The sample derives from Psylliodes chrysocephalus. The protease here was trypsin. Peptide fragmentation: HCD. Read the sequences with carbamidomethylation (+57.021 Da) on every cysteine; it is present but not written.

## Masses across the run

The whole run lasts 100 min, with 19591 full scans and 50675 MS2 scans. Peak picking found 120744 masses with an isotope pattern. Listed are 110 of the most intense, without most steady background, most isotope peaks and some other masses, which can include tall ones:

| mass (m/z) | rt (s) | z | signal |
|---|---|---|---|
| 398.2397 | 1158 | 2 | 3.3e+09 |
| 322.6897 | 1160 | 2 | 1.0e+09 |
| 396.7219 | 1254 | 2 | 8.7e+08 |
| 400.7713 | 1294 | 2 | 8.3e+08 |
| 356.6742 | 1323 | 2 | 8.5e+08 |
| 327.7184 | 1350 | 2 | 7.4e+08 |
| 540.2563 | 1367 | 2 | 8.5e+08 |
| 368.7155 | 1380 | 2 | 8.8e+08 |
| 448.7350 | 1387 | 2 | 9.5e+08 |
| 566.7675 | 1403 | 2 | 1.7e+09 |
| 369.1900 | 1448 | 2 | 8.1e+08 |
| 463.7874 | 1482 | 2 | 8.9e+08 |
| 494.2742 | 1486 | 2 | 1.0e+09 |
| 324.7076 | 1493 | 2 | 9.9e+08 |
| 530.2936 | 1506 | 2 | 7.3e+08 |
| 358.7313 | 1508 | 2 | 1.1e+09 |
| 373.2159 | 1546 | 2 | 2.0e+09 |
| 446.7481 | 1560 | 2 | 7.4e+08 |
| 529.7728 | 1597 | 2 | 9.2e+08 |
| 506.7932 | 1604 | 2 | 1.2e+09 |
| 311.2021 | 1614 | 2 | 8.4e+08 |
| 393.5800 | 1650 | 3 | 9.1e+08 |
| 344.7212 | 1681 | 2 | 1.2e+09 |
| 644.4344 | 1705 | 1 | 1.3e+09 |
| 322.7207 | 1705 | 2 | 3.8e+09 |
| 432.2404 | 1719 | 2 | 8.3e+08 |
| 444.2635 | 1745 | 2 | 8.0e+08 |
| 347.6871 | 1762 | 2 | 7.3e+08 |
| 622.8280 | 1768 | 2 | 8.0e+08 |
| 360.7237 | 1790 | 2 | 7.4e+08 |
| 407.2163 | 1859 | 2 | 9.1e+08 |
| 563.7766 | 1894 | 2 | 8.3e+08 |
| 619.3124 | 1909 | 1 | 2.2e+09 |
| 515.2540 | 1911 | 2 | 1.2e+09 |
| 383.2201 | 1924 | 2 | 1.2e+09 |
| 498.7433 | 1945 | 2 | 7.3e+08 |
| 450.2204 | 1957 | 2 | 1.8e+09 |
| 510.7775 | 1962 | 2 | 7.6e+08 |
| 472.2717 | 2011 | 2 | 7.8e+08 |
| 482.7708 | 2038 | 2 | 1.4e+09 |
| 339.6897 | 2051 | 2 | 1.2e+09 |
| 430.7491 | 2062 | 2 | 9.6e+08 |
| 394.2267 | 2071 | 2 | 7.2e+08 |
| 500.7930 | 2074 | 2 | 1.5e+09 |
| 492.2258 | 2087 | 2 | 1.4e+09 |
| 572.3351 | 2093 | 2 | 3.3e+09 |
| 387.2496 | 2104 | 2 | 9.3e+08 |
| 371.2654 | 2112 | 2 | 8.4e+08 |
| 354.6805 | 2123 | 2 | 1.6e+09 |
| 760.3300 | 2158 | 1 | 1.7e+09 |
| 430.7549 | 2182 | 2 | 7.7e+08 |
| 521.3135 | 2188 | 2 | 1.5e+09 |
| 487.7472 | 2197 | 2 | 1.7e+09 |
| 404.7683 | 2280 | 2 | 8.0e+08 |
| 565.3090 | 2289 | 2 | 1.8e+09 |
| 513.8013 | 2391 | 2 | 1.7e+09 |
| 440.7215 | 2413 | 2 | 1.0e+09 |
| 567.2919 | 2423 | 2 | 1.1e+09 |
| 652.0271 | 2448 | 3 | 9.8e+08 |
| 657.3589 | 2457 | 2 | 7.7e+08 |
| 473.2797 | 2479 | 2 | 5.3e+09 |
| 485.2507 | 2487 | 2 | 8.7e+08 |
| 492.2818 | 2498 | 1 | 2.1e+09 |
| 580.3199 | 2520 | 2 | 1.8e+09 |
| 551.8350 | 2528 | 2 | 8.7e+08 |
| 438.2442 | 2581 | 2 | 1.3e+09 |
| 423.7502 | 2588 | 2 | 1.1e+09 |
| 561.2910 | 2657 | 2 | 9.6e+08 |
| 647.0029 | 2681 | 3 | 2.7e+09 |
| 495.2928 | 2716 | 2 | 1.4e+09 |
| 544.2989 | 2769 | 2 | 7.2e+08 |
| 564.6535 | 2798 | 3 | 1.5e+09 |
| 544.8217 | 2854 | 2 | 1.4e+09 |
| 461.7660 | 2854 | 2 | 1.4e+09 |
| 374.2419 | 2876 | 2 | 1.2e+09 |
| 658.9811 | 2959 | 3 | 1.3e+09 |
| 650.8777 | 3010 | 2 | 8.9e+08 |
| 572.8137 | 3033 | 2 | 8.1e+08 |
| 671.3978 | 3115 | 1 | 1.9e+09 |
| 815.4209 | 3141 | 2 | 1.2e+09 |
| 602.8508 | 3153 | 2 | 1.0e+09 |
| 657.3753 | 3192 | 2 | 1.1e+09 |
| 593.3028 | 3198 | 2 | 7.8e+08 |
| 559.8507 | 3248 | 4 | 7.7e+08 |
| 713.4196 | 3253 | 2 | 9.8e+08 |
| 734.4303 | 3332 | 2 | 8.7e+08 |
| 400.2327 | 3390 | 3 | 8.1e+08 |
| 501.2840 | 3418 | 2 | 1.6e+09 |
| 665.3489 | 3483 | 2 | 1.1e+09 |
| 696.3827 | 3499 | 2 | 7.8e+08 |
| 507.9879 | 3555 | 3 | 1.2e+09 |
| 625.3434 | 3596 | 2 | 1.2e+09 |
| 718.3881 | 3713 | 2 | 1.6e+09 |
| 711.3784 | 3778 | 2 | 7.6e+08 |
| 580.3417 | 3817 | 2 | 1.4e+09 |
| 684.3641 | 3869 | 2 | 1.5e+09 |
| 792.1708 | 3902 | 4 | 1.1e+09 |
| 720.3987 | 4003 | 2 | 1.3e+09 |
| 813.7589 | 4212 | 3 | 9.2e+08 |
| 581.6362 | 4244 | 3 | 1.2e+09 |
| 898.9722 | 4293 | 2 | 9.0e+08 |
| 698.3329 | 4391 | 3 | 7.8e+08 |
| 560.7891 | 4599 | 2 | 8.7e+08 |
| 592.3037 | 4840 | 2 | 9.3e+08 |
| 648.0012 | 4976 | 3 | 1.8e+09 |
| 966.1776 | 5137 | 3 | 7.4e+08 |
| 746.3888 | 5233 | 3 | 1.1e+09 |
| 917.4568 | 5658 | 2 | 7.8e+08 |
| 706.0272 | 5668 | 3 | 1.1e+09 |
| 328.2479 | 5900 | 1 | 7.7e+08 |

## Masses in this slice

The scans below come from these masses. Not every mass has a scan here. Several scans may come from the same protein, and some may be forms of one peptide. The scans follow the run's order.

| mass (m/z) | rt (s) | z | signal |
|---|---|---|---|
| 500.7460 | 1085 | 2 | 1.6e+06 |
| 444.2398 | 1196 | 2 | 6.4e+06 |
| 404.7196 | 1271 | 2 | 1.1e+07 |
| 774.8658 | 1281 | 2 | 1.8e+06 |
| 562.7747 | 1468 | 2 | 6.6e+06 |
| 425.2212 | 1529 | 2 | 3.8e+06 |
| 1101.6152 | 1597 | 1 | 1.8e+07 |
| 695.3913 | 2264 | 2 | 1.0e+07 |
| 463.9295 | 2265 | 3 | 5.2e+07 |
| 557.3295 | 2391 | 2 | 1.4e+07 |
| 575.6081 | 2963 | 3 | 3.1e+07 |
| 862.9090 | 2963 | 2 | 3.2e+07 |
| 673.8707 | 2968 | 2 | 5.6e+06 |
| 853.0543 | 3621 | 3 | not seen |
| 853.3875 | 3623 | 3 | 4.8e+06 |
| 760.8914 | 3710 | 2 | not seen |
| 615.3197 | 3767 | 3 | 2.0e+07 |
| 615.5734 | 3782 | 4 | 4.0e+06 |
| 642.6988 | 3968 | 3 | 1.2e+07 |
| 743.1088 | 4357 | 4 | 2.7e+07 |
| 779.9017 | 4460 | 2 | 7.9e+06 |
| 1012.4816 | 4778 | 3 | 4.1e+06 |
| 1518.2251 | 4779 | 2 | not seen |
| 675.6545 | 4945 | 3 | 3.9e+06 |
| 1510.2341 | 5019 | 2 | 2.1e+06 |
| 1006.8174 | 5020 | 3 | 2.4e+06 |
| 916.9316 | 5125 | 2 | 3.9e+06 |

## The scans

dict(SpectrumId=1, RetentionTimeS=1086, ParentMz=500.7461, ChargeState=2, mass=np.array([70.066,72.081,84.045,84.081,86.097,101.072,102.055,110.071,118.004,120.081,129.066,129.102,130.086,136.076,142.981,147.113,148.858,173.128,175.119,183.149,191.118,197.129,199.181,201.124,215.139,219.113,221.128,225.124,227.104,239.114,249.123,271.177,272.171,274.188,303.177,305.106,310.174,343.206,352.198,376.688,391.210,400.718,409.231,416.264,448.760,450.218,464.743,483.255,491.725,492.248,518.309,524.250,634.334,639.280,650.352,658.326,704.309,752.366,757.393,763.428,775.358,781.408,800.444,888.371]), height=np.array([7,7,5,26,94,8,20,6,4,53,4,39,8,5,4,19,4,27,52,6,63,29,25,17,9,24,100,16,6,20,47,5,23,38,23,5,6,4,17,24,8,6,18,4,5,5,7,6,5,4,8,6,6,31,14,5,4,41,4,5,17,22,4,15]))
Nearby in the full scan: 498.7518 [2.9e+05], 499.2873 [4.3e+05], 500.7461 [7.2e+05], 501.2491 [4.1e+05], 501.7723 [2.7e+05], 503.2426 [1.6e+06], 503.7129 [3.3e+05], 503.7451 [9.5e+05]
Top candidate: TFIDDHPR
Est. probability: 0.99
Protein: Beta-hexosaminidase (PSYICH_LOCUS11980, A0A9P0D6B9)
Identified fragments: 70.07 (P immonium); 86.10 (L/I immonium); 110.07 (H immonium); 120.08 (F immonium); 175.12 (y1); 221.13 (a2); 249.12 (b2); 272.17 (y2); 376.69 (y6^2+); 409.23 (y3); 450.22 (y7^2+); 524.25 (y4); 639.28 (y5); 752.37 (y6)

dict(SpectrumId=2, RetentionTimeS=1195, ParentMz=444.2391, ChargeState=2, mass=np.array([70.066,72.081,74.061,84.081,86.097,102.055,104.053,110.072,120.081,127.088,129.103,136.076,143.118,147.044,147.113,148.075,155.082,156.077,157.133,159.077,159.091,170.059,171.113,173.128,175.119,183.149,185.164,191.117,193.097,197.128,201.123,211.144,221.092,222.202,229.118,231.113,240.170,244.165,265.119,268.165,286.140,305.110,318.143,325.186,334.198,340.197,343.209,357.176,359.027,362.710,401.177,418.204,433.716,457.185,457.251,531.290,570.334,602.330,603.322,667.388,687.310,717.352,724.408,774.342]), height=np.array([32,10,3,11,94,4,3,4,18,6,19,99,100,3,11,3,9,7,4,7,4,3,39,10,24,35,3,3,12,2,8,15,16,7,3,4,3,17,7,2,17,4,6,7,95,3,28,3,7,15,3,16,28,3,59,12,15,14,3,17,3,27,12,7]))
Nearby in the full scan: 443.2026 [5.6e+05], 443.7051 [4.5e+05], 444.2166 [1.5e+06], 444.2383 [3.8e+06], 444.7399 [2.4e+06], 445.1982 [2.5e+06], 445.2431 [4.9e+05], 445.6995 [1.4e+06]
Top candidate: YGPINPAR
Est. probability: 0.99
Protein: Beta-hexosaminidase (PSYICH_LOCUS11980, A0A9P0D6B9)
Identified fragments: 70.07 (P immonium); 86.10 (L/I immonium); 127.09 (int(GP-CO)); 136.08 (Y immonium); 155.08 (int(GP)); 175.12 (y1); 183.15 (int(PI-CO)); 193.10 (a2); 211.14 (int(PI)); 221.09 (b2); 268.17 (int(GPI)); 318.14 (b3); 325.19 (int(PIN)); 334.20 (y6^2+); 343.21 (y3); 362.71 (y7^2+); 457.25 (y4); 570.33 (y5); 667.39 (y6); 724.41 (y7)

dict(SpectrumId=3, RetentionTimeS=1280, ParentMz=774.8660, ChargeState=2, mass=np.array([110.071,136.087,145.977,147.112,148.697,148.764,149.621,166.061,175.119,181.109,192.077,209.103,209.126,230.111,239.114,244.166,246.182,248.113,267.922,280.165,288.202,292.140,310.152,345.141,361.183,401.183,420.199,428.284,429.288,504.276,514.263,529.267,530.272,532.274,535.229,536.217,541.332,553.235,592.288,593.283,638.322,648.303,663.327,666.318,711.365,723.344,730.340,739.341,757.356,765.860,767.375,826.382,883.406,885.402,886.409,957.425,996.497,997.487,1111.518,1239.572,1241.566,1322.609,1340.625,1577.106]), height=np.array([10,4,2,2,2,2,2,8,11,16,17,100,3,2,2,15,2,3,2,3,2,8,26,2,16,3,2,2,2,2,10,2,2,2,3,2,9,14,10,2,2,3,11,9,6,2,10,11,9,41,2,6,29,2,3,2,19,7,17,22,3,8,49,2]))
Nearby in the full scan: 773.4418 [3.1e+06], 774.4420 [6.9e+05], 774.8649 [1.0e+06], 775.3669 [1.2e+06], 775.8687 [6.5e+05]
Top candidate: AHTQDLGYAGSCIR
Est. probability: 0.99
Protein: Collagen IV NC1 domain-containing protein (PSYICH_LOCUS8565, A0A9P0D0J9)
Identified fragments: 110.07 (H immonium); 175.12 (y1); 181.11 (a2); 209.10 (b2); 230.11 (int(TQ)); 239.11 (int(HT)); 288.20 (y2); 292.14 (b3-H2O); 310.15 (b3); 345.14 (int(TQD)); 420.20 (b4-H2O); 535.23 (b5-H2O); 536.22 (b5-NH3); 553.24 (b5); 592.29 (y5); 638.32 (a6); 648.30 (b6-H2O); 663.33 (y6); 666.32 (b6); 723.34 (b7); 730.34 (y13-H2O^2+); 739.34 (y13^2+); 765.86 (p-H2O^2+); 826.38 (y7); 883.41 (y8); 886.41 (b8); 957.43 (b9); 996.50 (y9); 1111.52 (y10); 1239.57 (y11); 1322.61 (y12-H2O); 1340.63 (y12)

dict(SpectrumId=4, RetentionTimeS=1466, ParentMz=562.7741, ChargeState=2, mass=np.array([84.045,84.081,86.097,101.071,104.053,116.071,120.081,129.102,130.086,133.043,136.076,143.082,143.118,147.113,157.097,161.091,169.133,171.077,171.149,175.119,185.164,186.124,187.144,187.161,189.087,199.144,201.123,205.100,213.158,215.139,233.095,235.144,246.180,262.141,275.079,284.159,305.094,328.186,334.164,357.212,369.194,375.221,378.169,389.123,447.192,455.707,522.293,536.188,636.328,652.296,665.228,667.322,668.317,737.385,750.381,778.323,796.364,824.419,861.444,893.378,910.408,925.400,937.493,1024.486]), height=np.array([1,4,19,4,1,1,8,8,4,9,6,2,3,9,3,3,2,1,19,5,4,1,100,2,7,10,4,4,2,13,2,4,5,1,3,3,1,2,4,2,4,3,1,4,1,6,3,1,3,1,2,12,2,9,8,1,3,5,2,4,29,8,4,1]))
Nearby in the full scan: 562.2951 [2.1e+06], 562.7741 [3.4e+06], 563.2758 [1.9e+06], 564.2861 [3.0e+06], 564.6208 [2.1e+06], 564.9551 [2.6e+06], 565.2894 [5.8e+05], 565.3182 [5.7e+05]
Top candidate: TICNNFEVK
Est. probability: 0.99
Protein: Thioredoxin domain-containing protein (PSYICH_LOCUS3055, A0A9P0CJM9)
Identified fragments: 84.05 (E-H2O immonium); 84.08 (K-NH3 immonium); 86.10 (L/I immonium); 120.08 (F immonium); 129.10 (y1-H2O); 130.09 (y1-NH3); 133.04 (C(cam) immonium); 147.11 (y1); 187.14 (a2); 215.14 (b2); 246.18 (y2); 275.08 (int(CN)); 357.21 (y3-H2O); 375.22 (y3); 389.12 (int(CNN)); 447.19 (y7-NH3^2+); 455.71 (y7^2+); 522.29 (y4); 636.33 (y5); 750.38 (y6); 893.38 (y7-NH3); 910.41 (y7)

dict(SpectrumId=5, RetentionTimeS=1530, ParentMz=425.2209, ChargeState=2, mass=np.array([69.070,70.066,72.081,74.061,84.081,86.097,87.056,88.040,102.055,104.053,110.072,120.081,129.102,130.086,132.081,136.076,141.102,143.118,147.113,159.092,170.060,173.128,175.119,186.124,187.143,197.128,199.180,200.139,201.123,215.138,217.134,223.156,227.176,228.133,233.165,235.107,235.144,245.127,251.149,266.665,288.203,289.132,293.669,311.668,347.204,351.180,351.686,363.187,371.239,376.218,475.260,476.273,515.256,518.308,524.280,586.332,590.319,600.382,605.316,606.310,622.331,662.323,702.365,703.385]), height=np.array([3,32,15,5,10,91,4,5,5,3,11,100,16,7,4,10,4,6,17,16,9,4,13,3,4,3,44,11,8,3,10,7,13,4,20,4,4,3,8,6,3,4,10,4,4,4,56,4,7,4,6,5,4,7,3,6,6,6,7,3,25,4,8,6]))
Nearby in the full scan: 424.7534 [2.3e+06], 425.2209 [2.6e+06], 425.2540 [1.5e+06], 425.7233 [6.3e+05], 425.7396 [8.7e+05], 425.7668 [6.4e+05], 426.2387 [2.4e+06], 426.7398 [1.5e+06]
Top candidate: FPELSEK
Est. probability: 0.80
Alternatives: none of these (0.20)
Protein: Beta-hexosaminidase (PSYICH_LOCUS11980, A0A9P0D6B9), if the peptide is right
Identified fragments: 70.07 (P immonium); 84.08 (K-NH3 immonium); 86.10 (L/I immonium); 102.06 (E immonium); 120.08 (F immonium); 129.10 (y1-H2O); 130.09 (y1-NH3); 147.11 (y1); 173.13 (int(LS-CO)); 201.12 (int(LS)); 217.13 (a2); 245.13 (b2); 351.69 (y6^2+); 363.19 (y3); 476.27 (y4); 605.32 (y5); 702.37 (y6)

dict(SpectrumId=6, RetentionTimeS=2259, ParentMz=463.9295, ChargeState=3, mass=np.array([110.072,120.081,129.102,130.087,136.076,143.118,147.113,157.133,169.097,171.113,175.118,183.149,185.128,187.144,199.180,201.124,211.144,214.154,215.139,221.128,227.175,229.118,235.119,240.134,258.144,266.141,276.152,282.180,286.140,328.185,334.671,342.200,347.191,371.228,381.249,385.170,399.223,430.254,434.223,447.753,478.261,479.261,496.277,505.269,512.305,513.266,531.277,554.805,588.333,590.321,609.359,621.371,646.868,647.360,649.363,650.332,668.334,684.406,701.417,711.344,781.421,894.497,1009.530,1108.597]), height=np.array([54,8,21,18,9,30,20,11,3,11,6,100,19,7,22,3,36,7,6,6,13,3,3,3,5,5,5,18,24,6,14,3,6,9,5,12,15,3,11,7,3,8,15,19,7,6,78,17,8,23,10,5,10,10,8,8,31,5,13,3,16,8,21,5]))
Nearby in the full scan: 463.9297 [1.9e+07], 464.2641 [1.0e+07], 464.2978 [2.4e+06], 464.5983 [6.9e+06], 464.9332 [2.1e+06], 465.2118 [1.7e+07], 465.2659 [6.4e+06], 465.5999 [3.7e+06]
Top candidate: PLAVDLLHPSAEK
Est. probability: 0.99
Protein: 40S ribosomal protein S27 (PSYICH_LOCUS10234, A0A9P0GHP7)
Identified fragments: 110.07 (H immonium); 129.10 (y1-H2O); 130.09 (y1-NH3); 143.12 (int(AV-CO)); 147.11 (y1); 157.13 (int(LA-CO)); 171.11 (int(AV)); 183.15 (a2); 185.13 (int(LA)); 199.18 (int(LL-CO)); 201.12 (int(DL-CO)); 211.14 (b2); 227.18 (int(LL)); 229.12 (int(DL)); 235.12 (int(HP)); 258.14 (y2-H2O); 266.14 (y5^2+); 276.15 (y2); 282.18 (b3); 286.14 (int(AVD)); 328.19 (int(VDL)); 334.67 (y6^2+); 342.20 (int(DLL)); 347.19 (y3); 381.25 (b4); 385.17 (int(PSAE)); 399.22 (int(LAVD)); 430.25 (b8^2+); 434.22 (y4); 447.75 (y8^2+); 478.26 (b5-H2O); 479.26 (int(DLLH)); 496.28 (b5); 505.27 (y9^2+); 513.27 (y5-H2O); 531.28 (y5); 554.81 (y10^2+); 590.32 (y11^2+); 609.36 (b6); 646.87 (y12^2+); 650.33 (y6-H2O); 668.33 (y6); 781.42 (y7); 894.50 (y8); 1009.53 (y9); 1108.60 (y10)

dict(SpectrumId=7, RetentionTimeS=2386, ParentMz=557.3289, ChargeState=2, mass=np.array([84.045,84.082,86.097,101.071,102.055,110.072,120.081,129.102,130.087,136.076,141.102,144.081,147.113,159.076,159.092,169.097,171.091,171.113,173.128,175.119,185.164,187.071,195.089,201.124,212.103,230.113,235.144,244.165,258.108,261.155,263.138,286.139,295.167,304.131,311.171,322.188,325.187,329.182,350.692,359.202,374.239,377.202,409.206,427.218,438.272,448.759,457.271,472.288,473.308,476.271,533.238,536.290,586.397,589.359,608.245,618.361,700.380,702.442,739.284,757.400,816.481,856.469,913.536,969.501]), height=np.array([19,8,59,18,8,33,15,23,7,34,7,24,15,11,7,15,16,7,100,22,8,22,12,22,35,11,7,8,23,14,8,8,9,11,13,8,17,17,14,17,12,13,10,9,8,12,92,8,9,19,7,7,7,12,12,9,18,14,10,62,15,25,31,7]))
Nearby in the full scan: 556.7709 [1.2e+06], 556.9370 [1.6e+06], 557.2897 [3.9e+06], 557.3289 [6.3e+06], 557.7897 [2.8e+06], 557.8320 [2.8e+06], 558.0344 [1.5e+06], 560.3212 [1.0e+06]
Top candidate: SIPNLIVTEK
Est. probability: 0.99
Protein: Uncharacterized protein (PSYICH_LOCUS5165, A0A9P0CR19)
Identified fragments: 84.05 (E-H2O immonium); 84.08 (K-NH3 immonium); 86.10 (L/I immonium); 102.06 (E immonium); 129.10 (y1-H2O); 130.09 (y1-NH3); 147.11 (y1); 173.13 (a2); 201.12 (b2); 325.19 (int(IPN)); 377.20 (y3); 438.27 (int(IPNL)); 448.76 (y8-NH3^2+); 457.27 (y8^2+); 476.27 (y4); 589.36 (y5); 702.44 (y6); 816.48 (y7); 913.54 (y8)

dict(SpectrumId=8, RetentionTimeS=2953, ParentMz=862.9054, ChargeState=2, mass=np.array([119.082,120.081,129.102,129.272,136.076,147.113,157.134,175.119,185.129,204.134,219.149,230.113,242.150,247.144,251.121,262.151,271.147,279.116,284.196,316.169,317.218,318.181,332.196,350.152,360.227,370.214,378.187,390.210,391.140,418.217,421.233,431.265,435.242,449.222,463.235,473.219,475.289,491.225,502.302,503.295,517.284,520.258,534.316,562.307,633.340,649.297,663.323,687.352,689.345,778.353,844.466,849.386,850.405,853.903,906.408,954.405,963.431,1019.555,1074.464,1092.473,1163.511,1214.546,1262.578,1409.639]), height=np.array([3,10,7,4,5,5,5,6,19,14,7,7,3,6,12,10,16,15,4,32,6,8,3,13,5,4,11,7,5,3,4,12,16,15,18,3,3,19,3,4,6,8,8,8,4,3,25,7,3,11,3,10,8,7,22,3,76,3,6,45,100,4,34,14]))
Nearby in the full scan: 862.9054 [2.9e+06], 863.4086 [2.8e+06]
Top candidate: LAMFVAEGGADCLQSR
Est. probability: 0.99
Protein: Uncharacterized protein (PSYICH_LOCUS5165, A0A9P0CR19)
Identified fragments: 120.08 (F immonium); 157.13 (a2); 175.12 (y1); 185.13 (b2); 219.15 (int(FV-CO)); 242.15 (int(LQ)); 247.14 (int(FV)); 251.12 (int(MF-CO)); 262.15 (y2); 279.12 (int(MF)); 316.17 (b3); 318.18 (int(FVA)); 350.15 (int(AMF)); 378.19 (int(MFV)); 390.21 (y3); 435.24 (a4); 449.22 (int(AMFV)); 463.24 (b4); 473.22 (y9-H2O^2+); 503.30 (y4); 562.31 (b5); 633.34 (b6); 663.32 (y5); 778.35 (y6); 849.39 (y7); 853.90 (p-H2O^2+); 906.41 (y8); 963.43 (y9); 1074.46 (y10-H2O); 1092.47 (y10); 1163.51 (y11); 1262.58 (y12); 1409.64 (y13)

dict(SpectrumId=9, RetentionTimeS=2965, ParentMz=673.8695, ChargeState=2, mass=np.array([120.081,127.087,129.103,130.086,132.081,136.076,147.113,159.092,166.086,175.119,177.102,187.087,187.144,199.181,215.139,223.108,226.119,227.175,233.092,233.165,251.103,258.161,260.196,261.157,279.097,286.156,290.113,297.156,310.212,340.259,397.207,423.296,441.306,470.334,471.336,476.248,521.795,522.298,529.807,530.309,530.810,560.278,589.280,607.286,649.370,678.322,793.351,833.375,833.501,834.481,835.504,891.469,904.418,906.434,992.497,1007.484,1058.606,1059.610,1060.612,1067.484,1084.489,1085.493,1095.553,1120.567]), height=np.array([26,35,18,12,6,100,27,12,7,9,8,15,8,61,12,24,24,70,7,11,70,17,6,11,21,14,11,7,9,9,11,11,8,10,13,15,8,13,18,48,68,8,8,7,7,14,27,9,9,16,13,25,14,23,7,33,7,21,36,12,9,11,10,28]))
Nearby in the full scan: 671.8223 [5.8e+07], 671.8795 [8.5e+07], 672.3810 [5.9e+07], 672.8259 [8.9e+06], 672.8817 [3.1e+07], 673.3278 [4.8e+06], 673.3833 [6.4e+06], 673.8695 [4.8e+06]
Top candidate: ILLTIDAMSQNK
Est. probability: 0.99
Protein: Beta-hexosaminidase (PSYICH_LOCUS11980, A0A9P0D6B9)
Identified fragments: 129.10 (y1-H2O); 130.09 (y1-NH3); 147.11 (y1); 199.18 (a2); 227.18 (b2); 261.16 (y2); 340.26 (b3); 423.30 (b4-H2O); 441.31 (b4); 476.25 (y4); 589.28 (y5-H2O); 607.29 (y5); 678.32 (y6); 793.35 (y7); 906.43 (y8); 1007.48 (y9); 1120.57 (y10)

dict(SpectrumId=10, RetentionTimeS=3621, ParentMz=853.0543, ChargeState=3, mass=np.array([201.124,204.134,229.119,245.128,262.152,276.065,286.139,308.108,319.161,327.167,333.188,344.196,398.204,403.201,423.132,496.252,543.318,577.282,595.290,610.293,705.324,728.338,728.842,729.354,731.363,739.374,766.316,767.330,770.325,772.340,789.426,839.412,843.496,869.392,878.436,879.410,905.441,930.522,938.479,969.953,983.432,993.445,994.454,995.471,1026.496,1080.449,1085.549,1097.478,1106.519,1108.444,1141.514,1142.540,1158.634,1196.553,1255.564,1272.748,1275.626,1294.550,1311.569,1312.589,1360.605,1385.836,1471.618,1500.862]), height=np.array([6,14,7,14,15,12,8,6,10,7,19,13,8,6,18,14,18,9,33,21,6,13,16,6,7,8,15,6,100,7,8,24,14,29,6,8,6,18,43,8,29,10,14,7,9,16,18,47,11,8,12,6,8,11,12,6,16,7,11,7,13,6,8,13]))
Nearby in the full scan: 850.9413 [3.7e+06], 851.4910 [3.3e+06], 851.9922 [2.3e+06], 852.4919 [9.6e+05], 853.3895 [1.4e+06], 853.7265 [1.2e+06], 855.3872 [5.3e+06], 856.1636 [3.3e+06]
Top candidate: KFSTMPFVFCDVNNVCNYASR isolated at M+1
Est. probability: 0.99
Protein: Collagen IV NC1 domain-containing protein (PSYICH_LOCUS8565, A0A9P0D0J9)
Identified fragments: 245.13 (int(PF)); 262.15 (y2); 276.07 (int(CD)); 308.11 (int(FC)); 333.19 (y3); 344.20 (int(PFV)); 423.13 (int(FCD)); 496.25 (y4); 577.28 (b5-H2O); 595.29 (b5); 610.29 (y5); 770.33 (y6); 839.41 (b7); 869.39 (y7); 938.48 (b8); 983.43 (y8); 1080.45 (y9-NH3); 1085.55 (b9); 1097.48 (y9); 1196.55 (y10); 1294.55 (y11-NH3); 1311.57 (y11); 1360.61 (b11)

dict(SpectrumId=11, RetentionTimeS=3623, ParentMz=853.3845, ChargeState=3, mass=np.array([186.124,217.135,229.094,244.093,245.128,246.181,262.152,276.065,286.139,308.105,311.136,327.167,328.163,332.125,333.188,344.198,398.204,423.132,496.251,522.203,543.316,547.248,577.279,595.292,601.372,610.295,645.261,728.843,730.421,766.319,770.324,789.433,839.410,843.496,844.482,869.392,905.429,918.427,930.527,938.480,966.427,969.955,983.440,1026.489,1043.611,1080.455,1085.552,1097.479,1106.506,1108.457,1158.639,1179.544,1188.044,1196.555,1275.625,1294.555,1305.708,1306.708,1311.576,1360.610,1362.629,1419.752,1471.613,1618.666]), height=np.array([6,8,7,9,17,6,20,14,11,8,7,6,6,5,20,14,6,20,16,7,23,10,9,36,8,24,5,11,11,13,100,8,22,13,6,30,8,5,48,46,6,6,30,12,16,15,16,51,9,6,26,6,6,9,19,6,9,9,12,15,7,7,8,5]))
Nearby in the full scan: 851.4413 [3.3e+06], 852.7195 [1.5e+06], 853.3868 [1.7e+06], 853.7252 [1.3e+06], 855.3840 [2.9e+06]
Top candidate: KFSTMPFVFCDVNNVCNYASR isolated at M+2
Est. probability: 0.90
Protein: Collagen IV NC1 domain-containing protein (PSYICH_LOCUS8565, A0A9P0D0J9)
Identified fragments: 229.09 (int(NN)); 245.13 (y2-NH3); 262.15 (y2); 276.07 (int(CD)); 308.11 (int(FC)); 328.16 (int(VNN)); 333.19 (y3); 344.20 (int(PFV)); 423.13 (int(FCD)); 496.25 (y4); 522.20 (int(VFCD)); 577.28 (b5-H2O); 595.29 (b5); 610.30 (y5); 766.32 (int(PFVFCD)); 770.32 (y6); 839.41 (b7); 869.39 (y7); 938.48 (b8); 983.44 (y8); 1080.46 (y9-NH3); 1085.55 (b9); 1097.48 (y9); 1196.56 (y10); 1294.56 (y11-NH3); 1311.58 (y11); 1360.61 (b11); 1471.61 (y12); 1618.67 (y13)

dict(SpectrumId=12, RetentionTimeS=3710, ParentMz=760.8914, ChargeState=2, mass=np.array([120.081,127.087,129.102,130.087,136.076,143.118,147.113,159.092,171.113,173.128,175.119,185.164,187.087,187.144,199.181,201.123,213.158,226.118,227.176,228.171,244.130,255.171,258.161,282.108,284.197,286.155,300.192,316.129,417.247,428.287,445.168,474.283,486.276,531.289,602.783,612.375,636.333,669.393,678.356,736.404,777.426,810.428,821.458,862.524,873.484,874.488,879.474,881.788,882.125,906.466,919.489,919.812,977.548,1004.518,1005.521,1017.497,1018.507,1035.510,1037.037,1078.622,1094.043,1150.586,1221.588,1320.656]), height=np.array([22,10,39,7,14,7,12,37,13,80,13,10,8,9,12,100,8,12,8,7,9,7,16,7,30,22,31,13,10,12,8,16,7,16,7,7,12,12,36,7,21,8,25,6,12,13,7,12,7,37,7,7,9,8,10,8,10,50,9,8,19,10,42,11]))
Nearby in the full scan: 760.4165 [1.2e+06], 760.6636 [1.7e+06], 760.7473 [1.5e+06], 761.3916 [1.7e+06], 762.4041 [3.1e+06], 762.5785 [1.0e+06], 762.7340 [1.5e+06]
Top candidate: SIVWEEVFNNGVK
Est. probability: 0.99
Protein: Beta-hexosaminidase (PSYICH_LOCUS11980, A0A9P0D6B9)
Identified fragments: 120.08 (F immonium); 129.10 (y1-H2O); 130.09 (y1-NH3); 147.11 (y1); 159.09 (W immonium); 173.13 (a2); 185.16 (int(IV-CO)); 201.12 (b2); 213.16 (int(IV)); 228.17 (y2-H2O); 258.16 (int(VW-CO)); 286.16 (int(VW)); 300.19 (b3); 316.13 (int(WE)); 417.25 (y4); 445.17 (int(WEE)); 486.28 (b4); 531.29 (y5); 602.78 (y10-NH3^2+); 678.36 (y6); 777.43 (y7); 906.47 (y8); 1017.50 (y9-H2O); 1018.51 (y9-H2O isotope); 1035.51 (y9); 1221.59 (y10); 1320.66 (y11)

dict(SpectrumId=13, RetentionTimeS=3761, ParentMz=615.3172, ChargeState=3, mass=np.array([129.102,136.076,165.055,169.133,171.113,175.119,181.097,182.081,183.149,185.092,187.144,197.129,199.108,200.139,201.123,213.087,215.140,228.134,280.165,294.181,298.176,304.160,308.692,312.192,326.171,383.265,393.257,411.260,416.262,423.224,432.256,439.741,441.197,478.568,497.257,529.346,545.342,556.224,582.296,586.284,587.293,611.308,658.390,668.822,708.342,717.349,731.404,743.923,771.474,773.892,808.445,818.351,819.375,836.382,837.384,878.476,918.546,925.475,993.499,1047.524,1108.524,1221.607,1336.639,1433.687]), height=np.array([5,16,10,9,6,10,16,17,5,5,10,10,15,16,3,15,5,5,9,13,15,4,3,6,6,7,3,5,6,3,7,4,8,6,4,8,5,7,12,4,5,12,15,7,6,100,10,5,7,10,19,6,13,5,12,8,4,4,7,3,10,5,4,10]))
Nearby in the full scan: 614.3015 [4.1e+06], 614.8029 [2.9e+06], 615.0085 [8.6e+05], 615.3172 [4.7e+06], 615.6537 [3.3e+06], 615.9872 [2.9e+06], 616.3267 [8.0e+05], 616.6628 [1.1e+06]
Top candidate: VPTIPDLDDFDALKER
Est. probability: 0.99
Protein: Uncharacterized protein (PSYICH_LOCUS5165, A0A9P0CR19)
Identified fragments: 169.13 (a2); 171.11 (int(PT-CO)); 175.12 (y1); 181.10 (int(PT-H2O)); 185.09 (int(PD-CO)); 187.14 (int(TI-CO)); 197.13 (b2); 199.11 (int(PT)); 213.09 (int(PD)); 215.14 (int(TI)); 280.17 (b3-H2O); 294.18 (int(PTI-H2O)); 298.18 (b3); 304.16 (y2); 308.69 (y5^2+); 312.19 (int(PTI)); 326.17 (int(IPD)); 383.27 (a4); 411.26 (b4); 432.26 (y3); 439.74 (y7^2+); 441.20 (int(PDLD)); 497.26 (y8^2+); 545.34 (y4); 556.22 (int(PDLDD)); 582.30 (y15^3+); 611.31 (y10^2+); 668.82 (y11^2+); 708.34 (y12-H2O^2+); 717.35 (y12^2+); 731.40 (y6); 773.89 (y13^2+); 878.48 (y7); 993.50 (y8); 1108.52 (y9); 1221.61 (y10); 1336.64 (y11); 1433.69 (y12)

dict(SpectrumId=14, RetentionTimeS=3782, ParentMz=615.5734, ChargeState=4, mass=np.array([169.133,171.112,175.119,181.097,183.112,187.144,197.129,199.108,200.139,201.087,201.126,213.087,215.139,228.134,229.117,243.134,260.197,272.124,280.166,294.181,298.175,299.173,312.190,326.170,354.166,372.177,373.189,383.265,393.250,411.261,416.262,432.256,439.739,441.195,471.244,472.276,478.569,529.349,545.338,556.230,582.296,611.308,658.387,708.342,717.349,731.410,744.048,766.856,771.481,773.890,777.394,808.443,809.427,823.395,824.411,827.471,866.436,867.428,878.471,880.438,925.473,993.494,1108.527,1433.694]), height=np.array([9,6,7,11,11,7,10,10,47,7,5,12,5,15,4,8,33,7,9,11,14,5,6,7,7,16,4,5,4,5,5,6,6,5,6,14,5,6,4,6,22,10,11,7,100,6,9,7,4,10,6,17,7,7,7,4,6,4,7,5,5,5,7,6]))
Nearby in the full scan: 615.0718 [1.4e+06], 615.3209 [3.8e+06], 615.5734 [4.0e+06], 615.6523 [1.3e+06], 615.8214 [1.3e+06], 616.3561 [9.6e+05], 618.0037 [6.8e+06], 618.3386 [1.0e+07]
Compared with scan 13, this peptide measures about 615.33 Da heavier. Shared peaks include that scan's y7^2+, y8, y9, y10^2+, y12, y12^2+, y13^2+ and y15^3+.
Top candidate: LGTCLAVPTIPDLDDFDALKER
Est. probability: 0.90
Protein: Uncharacterized protein (PSYICH_LOCUS5165, A0A9P0CR19)
Identified fragments: 171.11 (b2); 175.12 (y1); 280.17 (int(VPT-H2O)); 294.18 (int(PTI-H2O)); 298.18 (int(VPT)); 312.19 (int(PTI)); 326.17 (int(IPD)); 411.26 (int(VPTI)); 432.26 (y3); 439.74 (y7^2+); 441.20 (int(PDLD)); 478.57 (y12^3+); 545.34 (y4); 582.30 (y15^3+); 611.31 (y10^2+); 708.34 (y12-H2O^2+); 717.35 (y12^2+); 731.41 (y6); 773.89 (y13^2+); 824.41 (y14^2+); 878.47 (y7); 993.49 (y8); 1108.53 (y9); 1433.69 (y12)

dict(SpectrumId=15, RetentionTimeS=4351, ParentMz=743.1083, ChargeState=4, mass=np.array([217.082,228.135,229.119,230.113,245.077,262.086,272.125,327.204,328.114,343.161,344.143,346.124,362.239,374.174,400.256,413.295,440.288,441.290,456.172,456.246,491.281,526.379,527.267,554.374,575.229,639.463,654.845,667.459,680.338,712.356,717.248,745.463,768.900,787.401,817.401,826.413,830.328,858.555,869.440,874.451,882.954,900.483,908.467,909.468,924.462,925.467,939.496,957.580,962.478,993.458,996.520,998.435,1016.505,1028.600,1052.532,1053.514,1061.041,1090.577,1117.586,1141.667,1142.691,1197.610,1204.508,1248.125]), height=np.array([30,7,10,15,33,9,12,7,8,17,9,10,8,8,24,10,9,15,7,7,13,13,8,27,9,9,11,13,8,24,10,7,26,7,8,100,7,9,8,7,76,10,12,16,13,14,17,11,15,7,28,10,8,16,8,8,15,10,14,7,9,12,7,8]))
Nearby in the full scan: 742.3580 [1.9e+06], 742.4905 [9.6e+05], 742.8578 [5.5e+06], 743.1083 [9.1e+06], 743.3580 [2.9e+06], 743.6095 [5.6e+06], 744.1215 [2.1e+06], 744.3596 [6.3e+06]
Top candidate: DETQTCLENLIDIDAFKNELDESKK isolated at M+1
Est. probability: 0.99
Protein: Uncharacterized protein (PSYICH_LOCUS5165, A0A9P0CR19)
Identified fragments: 217.08 (a2); 228.14 (int(NL)); 229.12 (int(ID)); 230.11 (int(TQ)); 245.08 (b2); 262.09 (int(TC)); 328.11 (b3-H2O); 344.14 (int(DID)); 346.12 (b3); 362.24 (y3); 456.17 (b4-H2O); 456.25 (int(NLID)); 491.28 (y4); 575.23 (b5); 654.85 (y11^2+); 712.36 (y12^2+); 717.25 (b6-H2O); 768.90 (y13^2+); 817.40 (y14-H2O^2+); 826.41 (y14^2+); 830.33 (b7-H2O); 882.95 (y15^2+); 939.50 (y16^2+); 962.48 (y8); 996.52 (y17^2+); 1052.53 (y18-NH3^2+); 1061.04 (y18^2+); 1090.58 (y9); 1117.59 (y19^2+); 1204.51 (b10); 1248.13 (y21^2+)

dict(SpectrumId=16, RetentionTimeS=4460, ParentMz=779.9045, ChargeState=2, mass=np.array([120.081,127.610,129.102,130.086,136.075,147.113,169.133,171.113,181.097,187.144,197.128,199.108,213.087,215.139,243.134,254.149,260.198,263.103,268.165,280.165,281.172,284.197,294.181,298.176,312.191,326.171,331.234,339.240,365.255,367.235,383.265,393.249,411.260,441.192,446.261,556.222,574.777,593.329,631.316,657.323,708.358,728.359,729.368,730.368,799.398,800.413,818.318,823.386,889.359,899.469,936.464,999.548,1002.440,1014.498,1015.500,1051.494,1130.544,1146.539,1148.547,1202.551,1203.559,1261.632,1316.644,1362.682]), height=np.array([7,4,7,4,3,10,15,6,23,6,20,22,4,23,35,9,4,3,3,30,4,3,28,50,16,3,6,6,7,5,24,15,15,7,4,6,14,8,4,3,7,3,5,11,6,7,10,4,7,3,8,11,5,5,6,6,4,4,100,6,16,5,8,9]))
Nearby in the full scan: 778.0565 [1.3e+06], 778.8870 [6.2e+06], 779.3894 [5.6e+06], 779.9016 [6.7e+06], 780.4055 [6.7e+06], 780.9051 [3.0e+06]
Relative to scan 13, this peptide measures about 285.14 Da lighter. Shared peaks include scan 13's b2, b3 and b4. Moved by the same mass: scan 13's y6 to 446.26 (y4 here), y7 to 593.33 (y5 here), y8 to 708.36 (y6 here), y9 to 823.39 (y7 here), y10 to 936.46 (y8 here).
Top candidate: VPTIPDLDDFDALK
Est. probability: 0.99
Protein: Uncharacterized protein (PSYICH_LOCUS5165, A0A9P0CR19)
Identified fragments: 120.08 (F immonium); 129.10 (y1-H2O); 130.09 (y1-NH3); 147.11 (y1); 169.13 (a2); 171.11 (int(PT-CO)); 181.10 (int(PT-H2O)); 187.14 (int(TI-CO)); 197.13 (b2); 199.11 (int(PT)); 213.09 (int(PD)); 215.14 (int(TI)); 260.20 (y2); 263.10 (int(DF)); 280.17 (b3-H2O); 294.18 (int(PTI-H2O)); 298.18 (b3); 312.19 (int(PTI)); 326.17 (int(IPD)); 331.23 (y3); 383.27 (a4); 393.25 (b4-H2O); 411.26 (b4); 446.26 (y4); 556.22 (int(PDLDD)); 574.78 (y10^2+); 593.33 (y5); 631.32 (y11^2+); 708.36 (y6); 730.37 (y13^2+); 823.39 (y7); 936.46 (y8); 1051.49 (y9); 1130.54 (y10-H2O); 1148.55 (y10); 1261.63 (y11); 1362.68 (y12)

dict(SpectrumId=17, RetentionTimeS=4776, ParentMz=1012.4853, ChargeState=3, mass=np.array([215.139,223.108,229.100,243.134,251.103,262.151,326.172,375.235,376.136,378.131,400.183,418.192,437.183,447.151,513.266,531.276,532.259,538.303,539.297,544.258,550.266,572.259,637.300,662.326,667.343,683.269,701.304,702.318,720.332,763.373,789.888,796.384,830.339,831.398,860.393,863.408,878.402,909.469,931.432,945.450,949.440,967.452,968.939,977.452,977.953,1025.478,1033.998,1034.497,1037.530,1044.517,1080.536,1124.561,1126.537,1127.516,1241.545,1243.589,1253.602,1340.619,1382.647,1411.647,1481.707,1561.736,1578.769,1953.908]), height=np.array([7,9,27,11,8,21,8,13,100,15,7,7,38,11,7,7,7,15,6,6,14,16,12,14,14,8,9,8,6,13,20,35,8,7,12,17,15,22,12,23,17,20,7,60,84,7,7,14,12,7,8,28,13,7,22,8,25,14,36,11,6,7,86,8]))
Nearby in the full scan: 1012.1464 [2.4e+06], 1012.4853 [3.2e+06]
Top candidate: SYWLSTSAAIPMM(ox)PVEESQIEEYISR isolated at M+2
Est. probability: 0.90
Alternatives: SYWLSTSAAIPM(ox)MPVEESQIEEYISR isolated at M+2 (0.10)
Protein: Collagen IV NC1 domain-containing protein (PSYICH_LOCUS8565, A0A9P0D0J9)
Identified fragments for the leading candidate: 215.14 (int(IE-CO)); 223.11 (a2); 229.10 (int(PM)); 243.13 (int(IE)); 251.10 (b2); 262.15 (y2); 326.17 (int(PVE)); 375.24 (y3); 376.14 (int(PMM(ox))); 437.18 (b3); 532.26 (b4-H2O); 538.30 (y4); 550.27 (b4); 572.26 (int(PMM(ox)PV)); 637.30 (b5); 667.34 (y5); 701.30 (int(PMM(ox)PVE)); 720.33 (b6-H2O); 789.89 (y13^2+); 796.38 (y6); 863.41 (y14^2+); 878.40 (b8-H2O); 909.47 (y7); 945.45 (y16-CH4SO^2+); 949.44 (b9-H2O); 967.45 (b9); 968.94 (y16-NH3^2+); 977.45 (y16^2+); 977.95 (y16^2+ isotope); 1025.48 (y17-NH3^2+); 1034.00 (y17^2+); 1034.50 (y17^2+ isotope); 1037.53 (y8); 1080.54 (b10); 1124.56 (y9); 1253.60 (y10); 1382.65 (y11); 1481.71 (y12); 1561.74 (y13-NH3); 1578.77 (y13); 1953.91 (y16)

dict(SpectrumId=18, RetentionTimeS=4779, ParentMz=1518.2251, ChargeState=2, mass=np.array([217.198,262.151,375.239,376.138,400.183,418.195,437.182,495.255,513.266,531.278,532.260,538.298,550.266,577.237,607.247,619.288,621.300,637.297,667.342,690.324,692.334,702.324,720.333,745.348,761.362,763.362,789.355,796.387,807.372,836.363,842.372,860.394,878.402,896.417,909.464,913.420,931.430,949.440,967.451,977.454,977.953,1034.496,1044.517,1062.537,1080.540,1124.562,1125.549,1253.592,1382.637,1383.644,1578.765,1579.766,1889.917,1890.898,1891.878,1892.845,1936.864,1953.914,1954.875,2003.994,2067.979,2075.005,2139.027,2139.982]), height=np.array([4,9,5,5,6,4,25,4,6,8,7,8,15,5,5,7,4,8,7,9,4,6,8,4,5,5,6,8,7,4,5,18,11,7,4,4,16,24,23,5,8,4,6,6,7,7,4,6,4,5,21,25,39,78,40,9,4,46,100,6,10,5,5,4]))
Top candidate: SYWLSTSAAIPMM(ox)PVEESQIEEYISR isolated at M+2
Est. probability: 0.70
Alternatives: SYWLSTSAAIPM(ox)MPVEESQIEEYISR isolated at M+2 (0.25)
Protein: Collagen IV NC1 domain-containing protein (PSYICH_LOCUS8565, A0A9P0D0J9)
Identified fragments for the leading candidate: 262.15 (y2); 375.24 (y3); 376.14 (int(PMM(ox))); 437.18 (b3); 532.26 (b4-H2O); 538.30 (y4); 550.27 (b4); 619.29 (b5-H2O); 637.30 (b5); 667.34 (y5); 720.33 (b6-H2O); 796.39 (y6); 807.37 (b7-H2O); 878.40 (b8-H2O); 896.42 (b8); 909.46 (y7); 949.44 (b9-H2O); 967.45 (b9); 977.45 (y16^2+); 977.95 (y16^2+ isotope); 1062.54 (b10-H2O); 1080.54 (b10); 1124.56 (y9); 1253.59 (y10); 1382.64 (y11); 1383.64 (y24-NH3^2+); 1578.77 (y13); 1579.77 (y13 isotope); 1891.88 (b17-H2O); 1936.86 (y16-NH3); 1953.91 (y16)

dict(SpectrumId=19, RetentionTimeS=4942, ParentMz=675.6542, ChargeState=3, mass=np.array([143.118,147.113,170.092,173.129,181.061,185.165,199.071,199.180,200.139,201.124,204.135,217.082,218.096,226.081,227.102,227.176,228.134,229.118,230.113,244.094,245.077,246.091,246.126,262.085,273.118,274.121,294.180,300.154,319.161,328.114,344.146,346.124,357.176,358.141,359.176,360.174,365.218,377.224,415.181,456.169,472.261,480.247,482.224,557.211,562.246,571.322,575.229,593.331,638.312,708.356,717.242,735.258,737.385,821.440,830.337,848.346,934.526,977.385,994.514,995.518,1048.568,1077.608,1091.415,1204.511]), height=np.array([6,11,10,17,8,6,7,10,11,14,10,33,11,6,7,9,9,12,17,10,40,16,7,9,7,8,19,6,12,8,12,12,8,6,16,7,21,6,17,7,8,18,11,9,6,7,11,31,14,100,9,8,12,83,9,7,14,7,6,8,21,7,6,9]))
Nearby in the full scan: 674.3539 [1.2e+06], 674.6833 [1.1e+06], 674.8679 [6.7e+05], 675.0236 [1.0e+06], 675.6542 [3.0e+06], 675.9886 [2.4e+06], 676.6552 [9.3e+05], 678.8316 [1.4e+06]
Top candidate: DETQTCLENLIDIDAFK
Est. probability: 0.99
Protein: Uncharacterized protein (PSYICH_LOCUS5165, A0A9P0CR19)
Identified fragments: 147.11 (y1); 199.18 (int(LI-CO)); 200.14 (int(NL-CO)); 201.12 (int(ID-CO)); 217.08 (a2); 226.08 (int(EN-H2O)); 227.18 (int(LI)); 228.13 (int(NL)); 229.12 (int(ID)); 230.11 (int(TQ)); 244.09 (int(EN)); 245.08 (b2); 246.13 (int(CL-CO)); 262.09 (int(TC)); 274.12 (int(CL)); 294.18 (y2); 300.15 (int(IDA)); 328.11 (b3-H2O); 344.15 (int(DID)); 346.12 (b3); 357.18 (int(LEN)); 365.22 (y3); 415.18 (int(DIDA)); 456.17 (b4-H2O); 480.25 (y4); 575.23 (b5); 593.33 (y5); 708.36 (y6); 717.24 (b6-H2O); 735.26 (b6); 821.44 (y7); 830.34 (b7-H2O); 848.35 (b7); 934.53 (y8); 977.39 (b8); 1048.57 (y9); 1204.51 (b10)

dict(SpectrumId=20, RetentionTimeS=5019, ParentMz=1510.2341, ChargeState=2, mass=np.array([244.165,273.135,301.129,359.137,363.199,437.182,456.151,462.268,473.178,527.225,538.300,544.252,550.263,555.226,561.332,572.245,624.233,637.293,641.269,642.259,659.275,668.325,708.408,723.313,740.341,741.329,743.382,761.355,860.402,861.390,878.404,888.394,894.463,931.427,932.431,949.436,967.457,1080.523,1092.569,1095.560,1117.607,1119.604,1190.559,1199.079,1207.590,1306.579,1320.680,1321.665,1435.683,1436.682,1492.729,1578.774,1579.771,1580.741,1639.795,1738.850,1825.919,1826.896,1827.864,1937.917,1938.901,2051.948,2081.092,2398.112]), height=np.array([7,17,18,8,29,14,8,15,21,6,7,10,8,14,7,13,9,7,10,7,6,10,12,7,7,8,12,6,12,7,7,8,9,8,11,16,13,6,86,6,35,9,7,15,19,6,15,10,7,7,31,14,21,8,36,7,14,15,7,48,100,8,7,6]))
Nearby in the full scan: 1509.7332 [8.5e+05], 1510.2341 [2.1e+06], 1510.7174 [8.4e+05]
Top candidate: SYWLSTSAAIPMMPVEESQIEEYISR isolated at M+2
Est. probability: 0.80
Alternatives: none of these (0.20)
Protein: Collagen IV NC1 domain-containing protein (PSYICH_LOCUS8565, A0A9P0D0J9), if the peptide is right
Identified fragments: 437.18 (b3); 538.30 (y4); 550.26 (b4); 637.29 (b5); 878.40 (b8-H2O); 949.44 (b9-H2O); 967.46 (b9); 1080.52 (b10); 1578.77 (y13); 1579.77 (y13 isotope); 1937.92 (y16)

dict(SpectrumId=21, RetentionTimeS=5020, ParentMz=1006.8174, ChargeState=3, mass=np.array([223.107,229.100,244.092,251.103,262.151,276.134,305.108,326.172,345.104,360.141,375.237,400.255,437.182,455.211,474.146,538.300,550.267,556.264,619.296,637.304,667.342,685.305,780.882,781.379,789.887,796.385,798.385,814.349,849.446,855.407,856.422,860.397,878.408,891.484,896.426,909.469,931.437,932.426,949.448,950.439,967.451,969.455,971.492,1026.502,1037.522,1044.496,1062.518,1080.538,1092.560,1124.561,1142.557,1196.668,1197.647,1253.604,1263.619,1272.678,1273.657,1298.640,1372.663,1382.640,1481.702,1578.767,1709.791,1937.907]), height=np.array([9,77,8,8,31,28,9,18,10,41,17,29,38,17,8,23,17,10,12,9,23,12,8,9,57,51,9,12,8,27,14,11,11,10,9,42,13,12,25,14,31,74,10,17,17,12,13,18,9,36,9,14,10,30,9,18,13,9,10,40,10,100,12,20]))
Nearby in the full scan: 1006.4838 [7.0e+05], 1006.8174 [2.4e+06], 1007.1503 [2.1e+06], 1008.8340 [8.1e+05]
Top candidate: SYWLSTSAAIPMMPVEESQIEEYISR isolated at M+1
Est. probability: 0.99
Protein: Collagen IV NC1 domain-containing protein (PSYICH_LOCUS8565, A0A9P0D0J9)
Identified fragments: 223.11 (a2); 229.10 (int(PM)); 251.10 (b2); 262.15 (y2); 326.17 (int(PVE)); 360.14 (int(PMM)); 375.24 (y3); 437.18 (b3); 455.21 (int(PVEE)); 538.30 (y4); 550.27 (b4); 556.26 (int(PMMPV)); 637.30 (b5); 667.34 (y5); 685.31 (int(PMMPVE)); 780.88 (y13-H2O^2+); 781.38 (y13-NH3^2+); 789.89 (y13^2+); 796.39 (y6); 855.41 (y14^2+); 878.41 (b8-H2O); 909.47 (y7); 949.45 (b9-H2O); 967.45 (b9); 969.46 (y16^2+); 1037.52 (y8); 1062.52 (b10-H2O); 1080.54 (b10); 1124.56 (y9); 1253.60 (y10); 1382.64 (y11); 1481.70 (y12); 1578.77 (y13); 1937.91 (y16)

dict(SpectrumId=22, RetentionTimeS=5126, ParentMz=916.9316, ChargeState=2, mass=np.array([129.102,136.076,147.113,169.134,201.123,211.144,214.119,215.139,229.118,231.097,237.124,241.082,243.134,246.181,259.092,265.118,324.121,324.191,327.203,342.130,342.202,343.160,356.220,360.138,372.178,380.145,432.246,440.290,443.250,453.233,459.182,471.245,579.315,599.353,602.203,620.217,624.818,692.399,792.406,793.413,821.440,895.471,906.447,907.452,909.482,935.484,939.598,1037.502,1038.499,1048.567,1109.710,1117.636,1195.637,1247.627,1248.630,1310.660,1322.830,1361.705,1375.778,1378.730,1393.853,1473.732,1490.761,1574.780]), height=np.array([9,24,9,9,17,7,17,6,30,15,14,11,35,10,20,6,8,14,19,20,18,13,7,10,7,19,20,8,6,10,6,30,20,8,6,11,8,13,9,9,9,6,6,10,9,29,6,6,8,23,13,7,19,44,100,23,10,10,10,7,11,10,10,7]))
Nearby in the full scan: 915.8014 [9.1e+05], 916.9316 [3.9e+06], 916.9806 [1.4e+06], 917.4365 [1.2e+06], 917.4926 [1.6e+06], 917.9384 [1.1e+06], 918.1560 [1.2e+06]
Top candidate: EETYDFLNELFGEVK
Est. probability: 0.99
Protein: Beta-hexosaminidase (PSYICH_LOCUS11980, A0A9P0D6B9)
Identified fragments: 129.10 (y1-H2O); 136.08 (Y immonium); 147.11 (y1); 231.10 (a2); 241.08 (b2-H2O); 246.18 (y2); 259.09 (b2); 342.13 (b3-H2O); 360.14 (b3); 380.15 (int(TYD)); 432.25 (y4); 579.32 (y5); 620.22 (b5-H2O); 692.40 (y6); 821.44 (y7); 935.48 (y8); 1048.57 (y9); 1195.64 (y10); 1310.66 (y11); 1473.73 (y12); 1574.78 (y13)
Looks chimeric with: EVIELPLMNPELFMR [z=2] - 229.12 (b2); 342.20 (b3); 471.25 (b4); 792.41 (y6); 906.45 (y7); 1247.63 (y10); 1378.73 (b12)

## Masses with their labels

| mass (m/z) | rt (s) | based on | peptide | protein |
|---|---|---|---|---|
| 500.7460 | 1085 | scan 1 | TFIDDHPR | Beta-hexosaminidase (A0A9P0D6B9) |
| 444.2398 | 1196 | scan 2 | YGPINPAR | Beta-hexosaminidase (A0A9P0D6B9) |
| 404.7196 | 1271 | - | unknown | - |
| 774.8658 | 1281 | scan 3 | AHTQDLGYAGSCIR | Collagen IV NC1 domain-containing protein (A0A9P0D0J9) |
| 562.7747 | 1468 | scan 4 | TICNNFEVK | Thioredoxin domain-containing protein (A0A9P0CJM9) |
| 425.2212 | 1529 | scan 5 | FPELSEK (uncertain) | Beta-hexosaminidase (A0A9P0D6B9), if the peptide is right |
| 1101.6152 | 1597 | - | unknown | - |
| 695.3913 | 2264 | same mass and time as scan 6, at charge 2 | PLAVDLLHPSAEK | 40S ribosomal protein S27 (A0A9P0GHP7) |
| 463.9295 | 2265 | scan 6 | PLAVDLLHPSAEK | 40S ribosomal protein S27 (A0A9P0GHP7) |
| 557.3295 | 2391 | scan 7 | SIPNLIVTEK | Uncharacterized protein (A0A9P0CR19) |
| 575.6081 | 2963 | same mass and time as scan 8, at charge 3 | LAMFVAEGGADCLQSR | Uncharacterized protein (A0A9P0CR19) |
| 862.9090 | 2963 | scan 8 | LAMFVAEGGADCLQSR | Uncharacterized protein (A0A9P0CR19) |
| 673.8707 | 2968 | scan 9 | ILLTIDAMSQNK | Beta-hexosaminidase (A0A9P0D6B9) |
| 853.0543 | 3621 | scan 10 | KFSTMPFVFCDVNNVCNYASR isolated at M+1 | Collagen IV NC1 domain-containing protein (A0A9P0D0J9) |
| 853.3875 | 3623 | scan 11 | KFSTMPFVFCDVNNVCNYASR isolated at M+2 | Collagen IV NC1 domain-containing protein (A0A9P0D0J9) |
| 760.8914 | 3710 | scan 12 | SIVWEEVFNNGVK | Beta-hexosaminidase (A0A9P0D6B9) |
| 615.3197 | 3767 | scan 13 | VPTIPDLDDFDALKER | Uncharacterized protein (A0A9P0CR19) |
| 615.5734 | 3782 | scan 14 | LGTCLAVPTIPDLDDFDALKER | Uncharacterized protein (A0A9P0CR19) |
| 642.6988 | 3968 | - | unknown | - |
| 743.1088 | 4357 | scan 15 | DETQTCLENLIDIDAFKNELDESKK isolated at M+1 | Uncharacterized protein (A0A9P0CR19) |
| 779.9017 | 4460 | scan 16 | VPTIPDLDDFDALK | Uncharacterized protein (A0A9P0CR19) |
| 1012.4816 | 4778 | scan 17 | SYWLSTSAAIPMM(ox)PVEESQIEEYISR isolated at M+2 (site uncertain) | Collagen IV NC1 domain-containing protein (A0A9P0D0J9) |
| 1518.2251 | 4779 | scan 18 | SYWLSTSAAIPMM(ox)PVEESQIEEYISR isolated at M+2 (site uncertain) | Collagen IV NC1 domain-containing protein (A0A9P0D0J9) |
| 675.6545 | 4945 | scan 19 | DETQTCLENLIDIDAFK | Uncharacterized protein (A0A9P0CR19) |
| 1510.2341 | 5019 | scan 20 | SYWLSTSAAIPMMPVEESQIEEYISR isolated at M+2 (uncertain) | Collagen IV NC1 domain-containing protein (A0A9P0D0J9), if the peptide is right |
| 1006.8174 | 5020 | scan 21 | SYWLSTSAAIPMMPVEESQIEEYISR isolated at M+1 | Collagen IV NC1 domain-containing protein (A0A9P0D0J9) |
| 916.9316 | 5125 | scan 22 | EETYDFLNELFGEVK | Beta-hexosaminidase (A0A9P0D6B9) |

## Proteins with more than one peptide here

- Scans 1, 2, 9, 12 and 22: 5 peptides of Beta-hexosaminidase (PSYICH_LOCUS11980, A0A9P0D6B9). These scans cover residues 183-190, 210-221, 308-330 and 390-402 of its 542 residues. Scan 5 may belong here too.
- Scans 3, 10, 11, 17, 18 and 21: 3 peptides of Collagen IV NC1 domain-containing protein (PSYICH_LOCUS8565, A0A9P0D0J9). These scans cover residues 1882-1916 and 1920-1945 of its 2068 residues. Scan 20 may belong here too.
- Scans 7, 8, 13, 14, 15, 16 and 19: 7 peptides of Uncharacterized protein (PSYICH_LOCUS5165, A0A9P0CR19). These scans cover residues 13-34, 52-76, 139-154 and 177-186 of its 231 residues.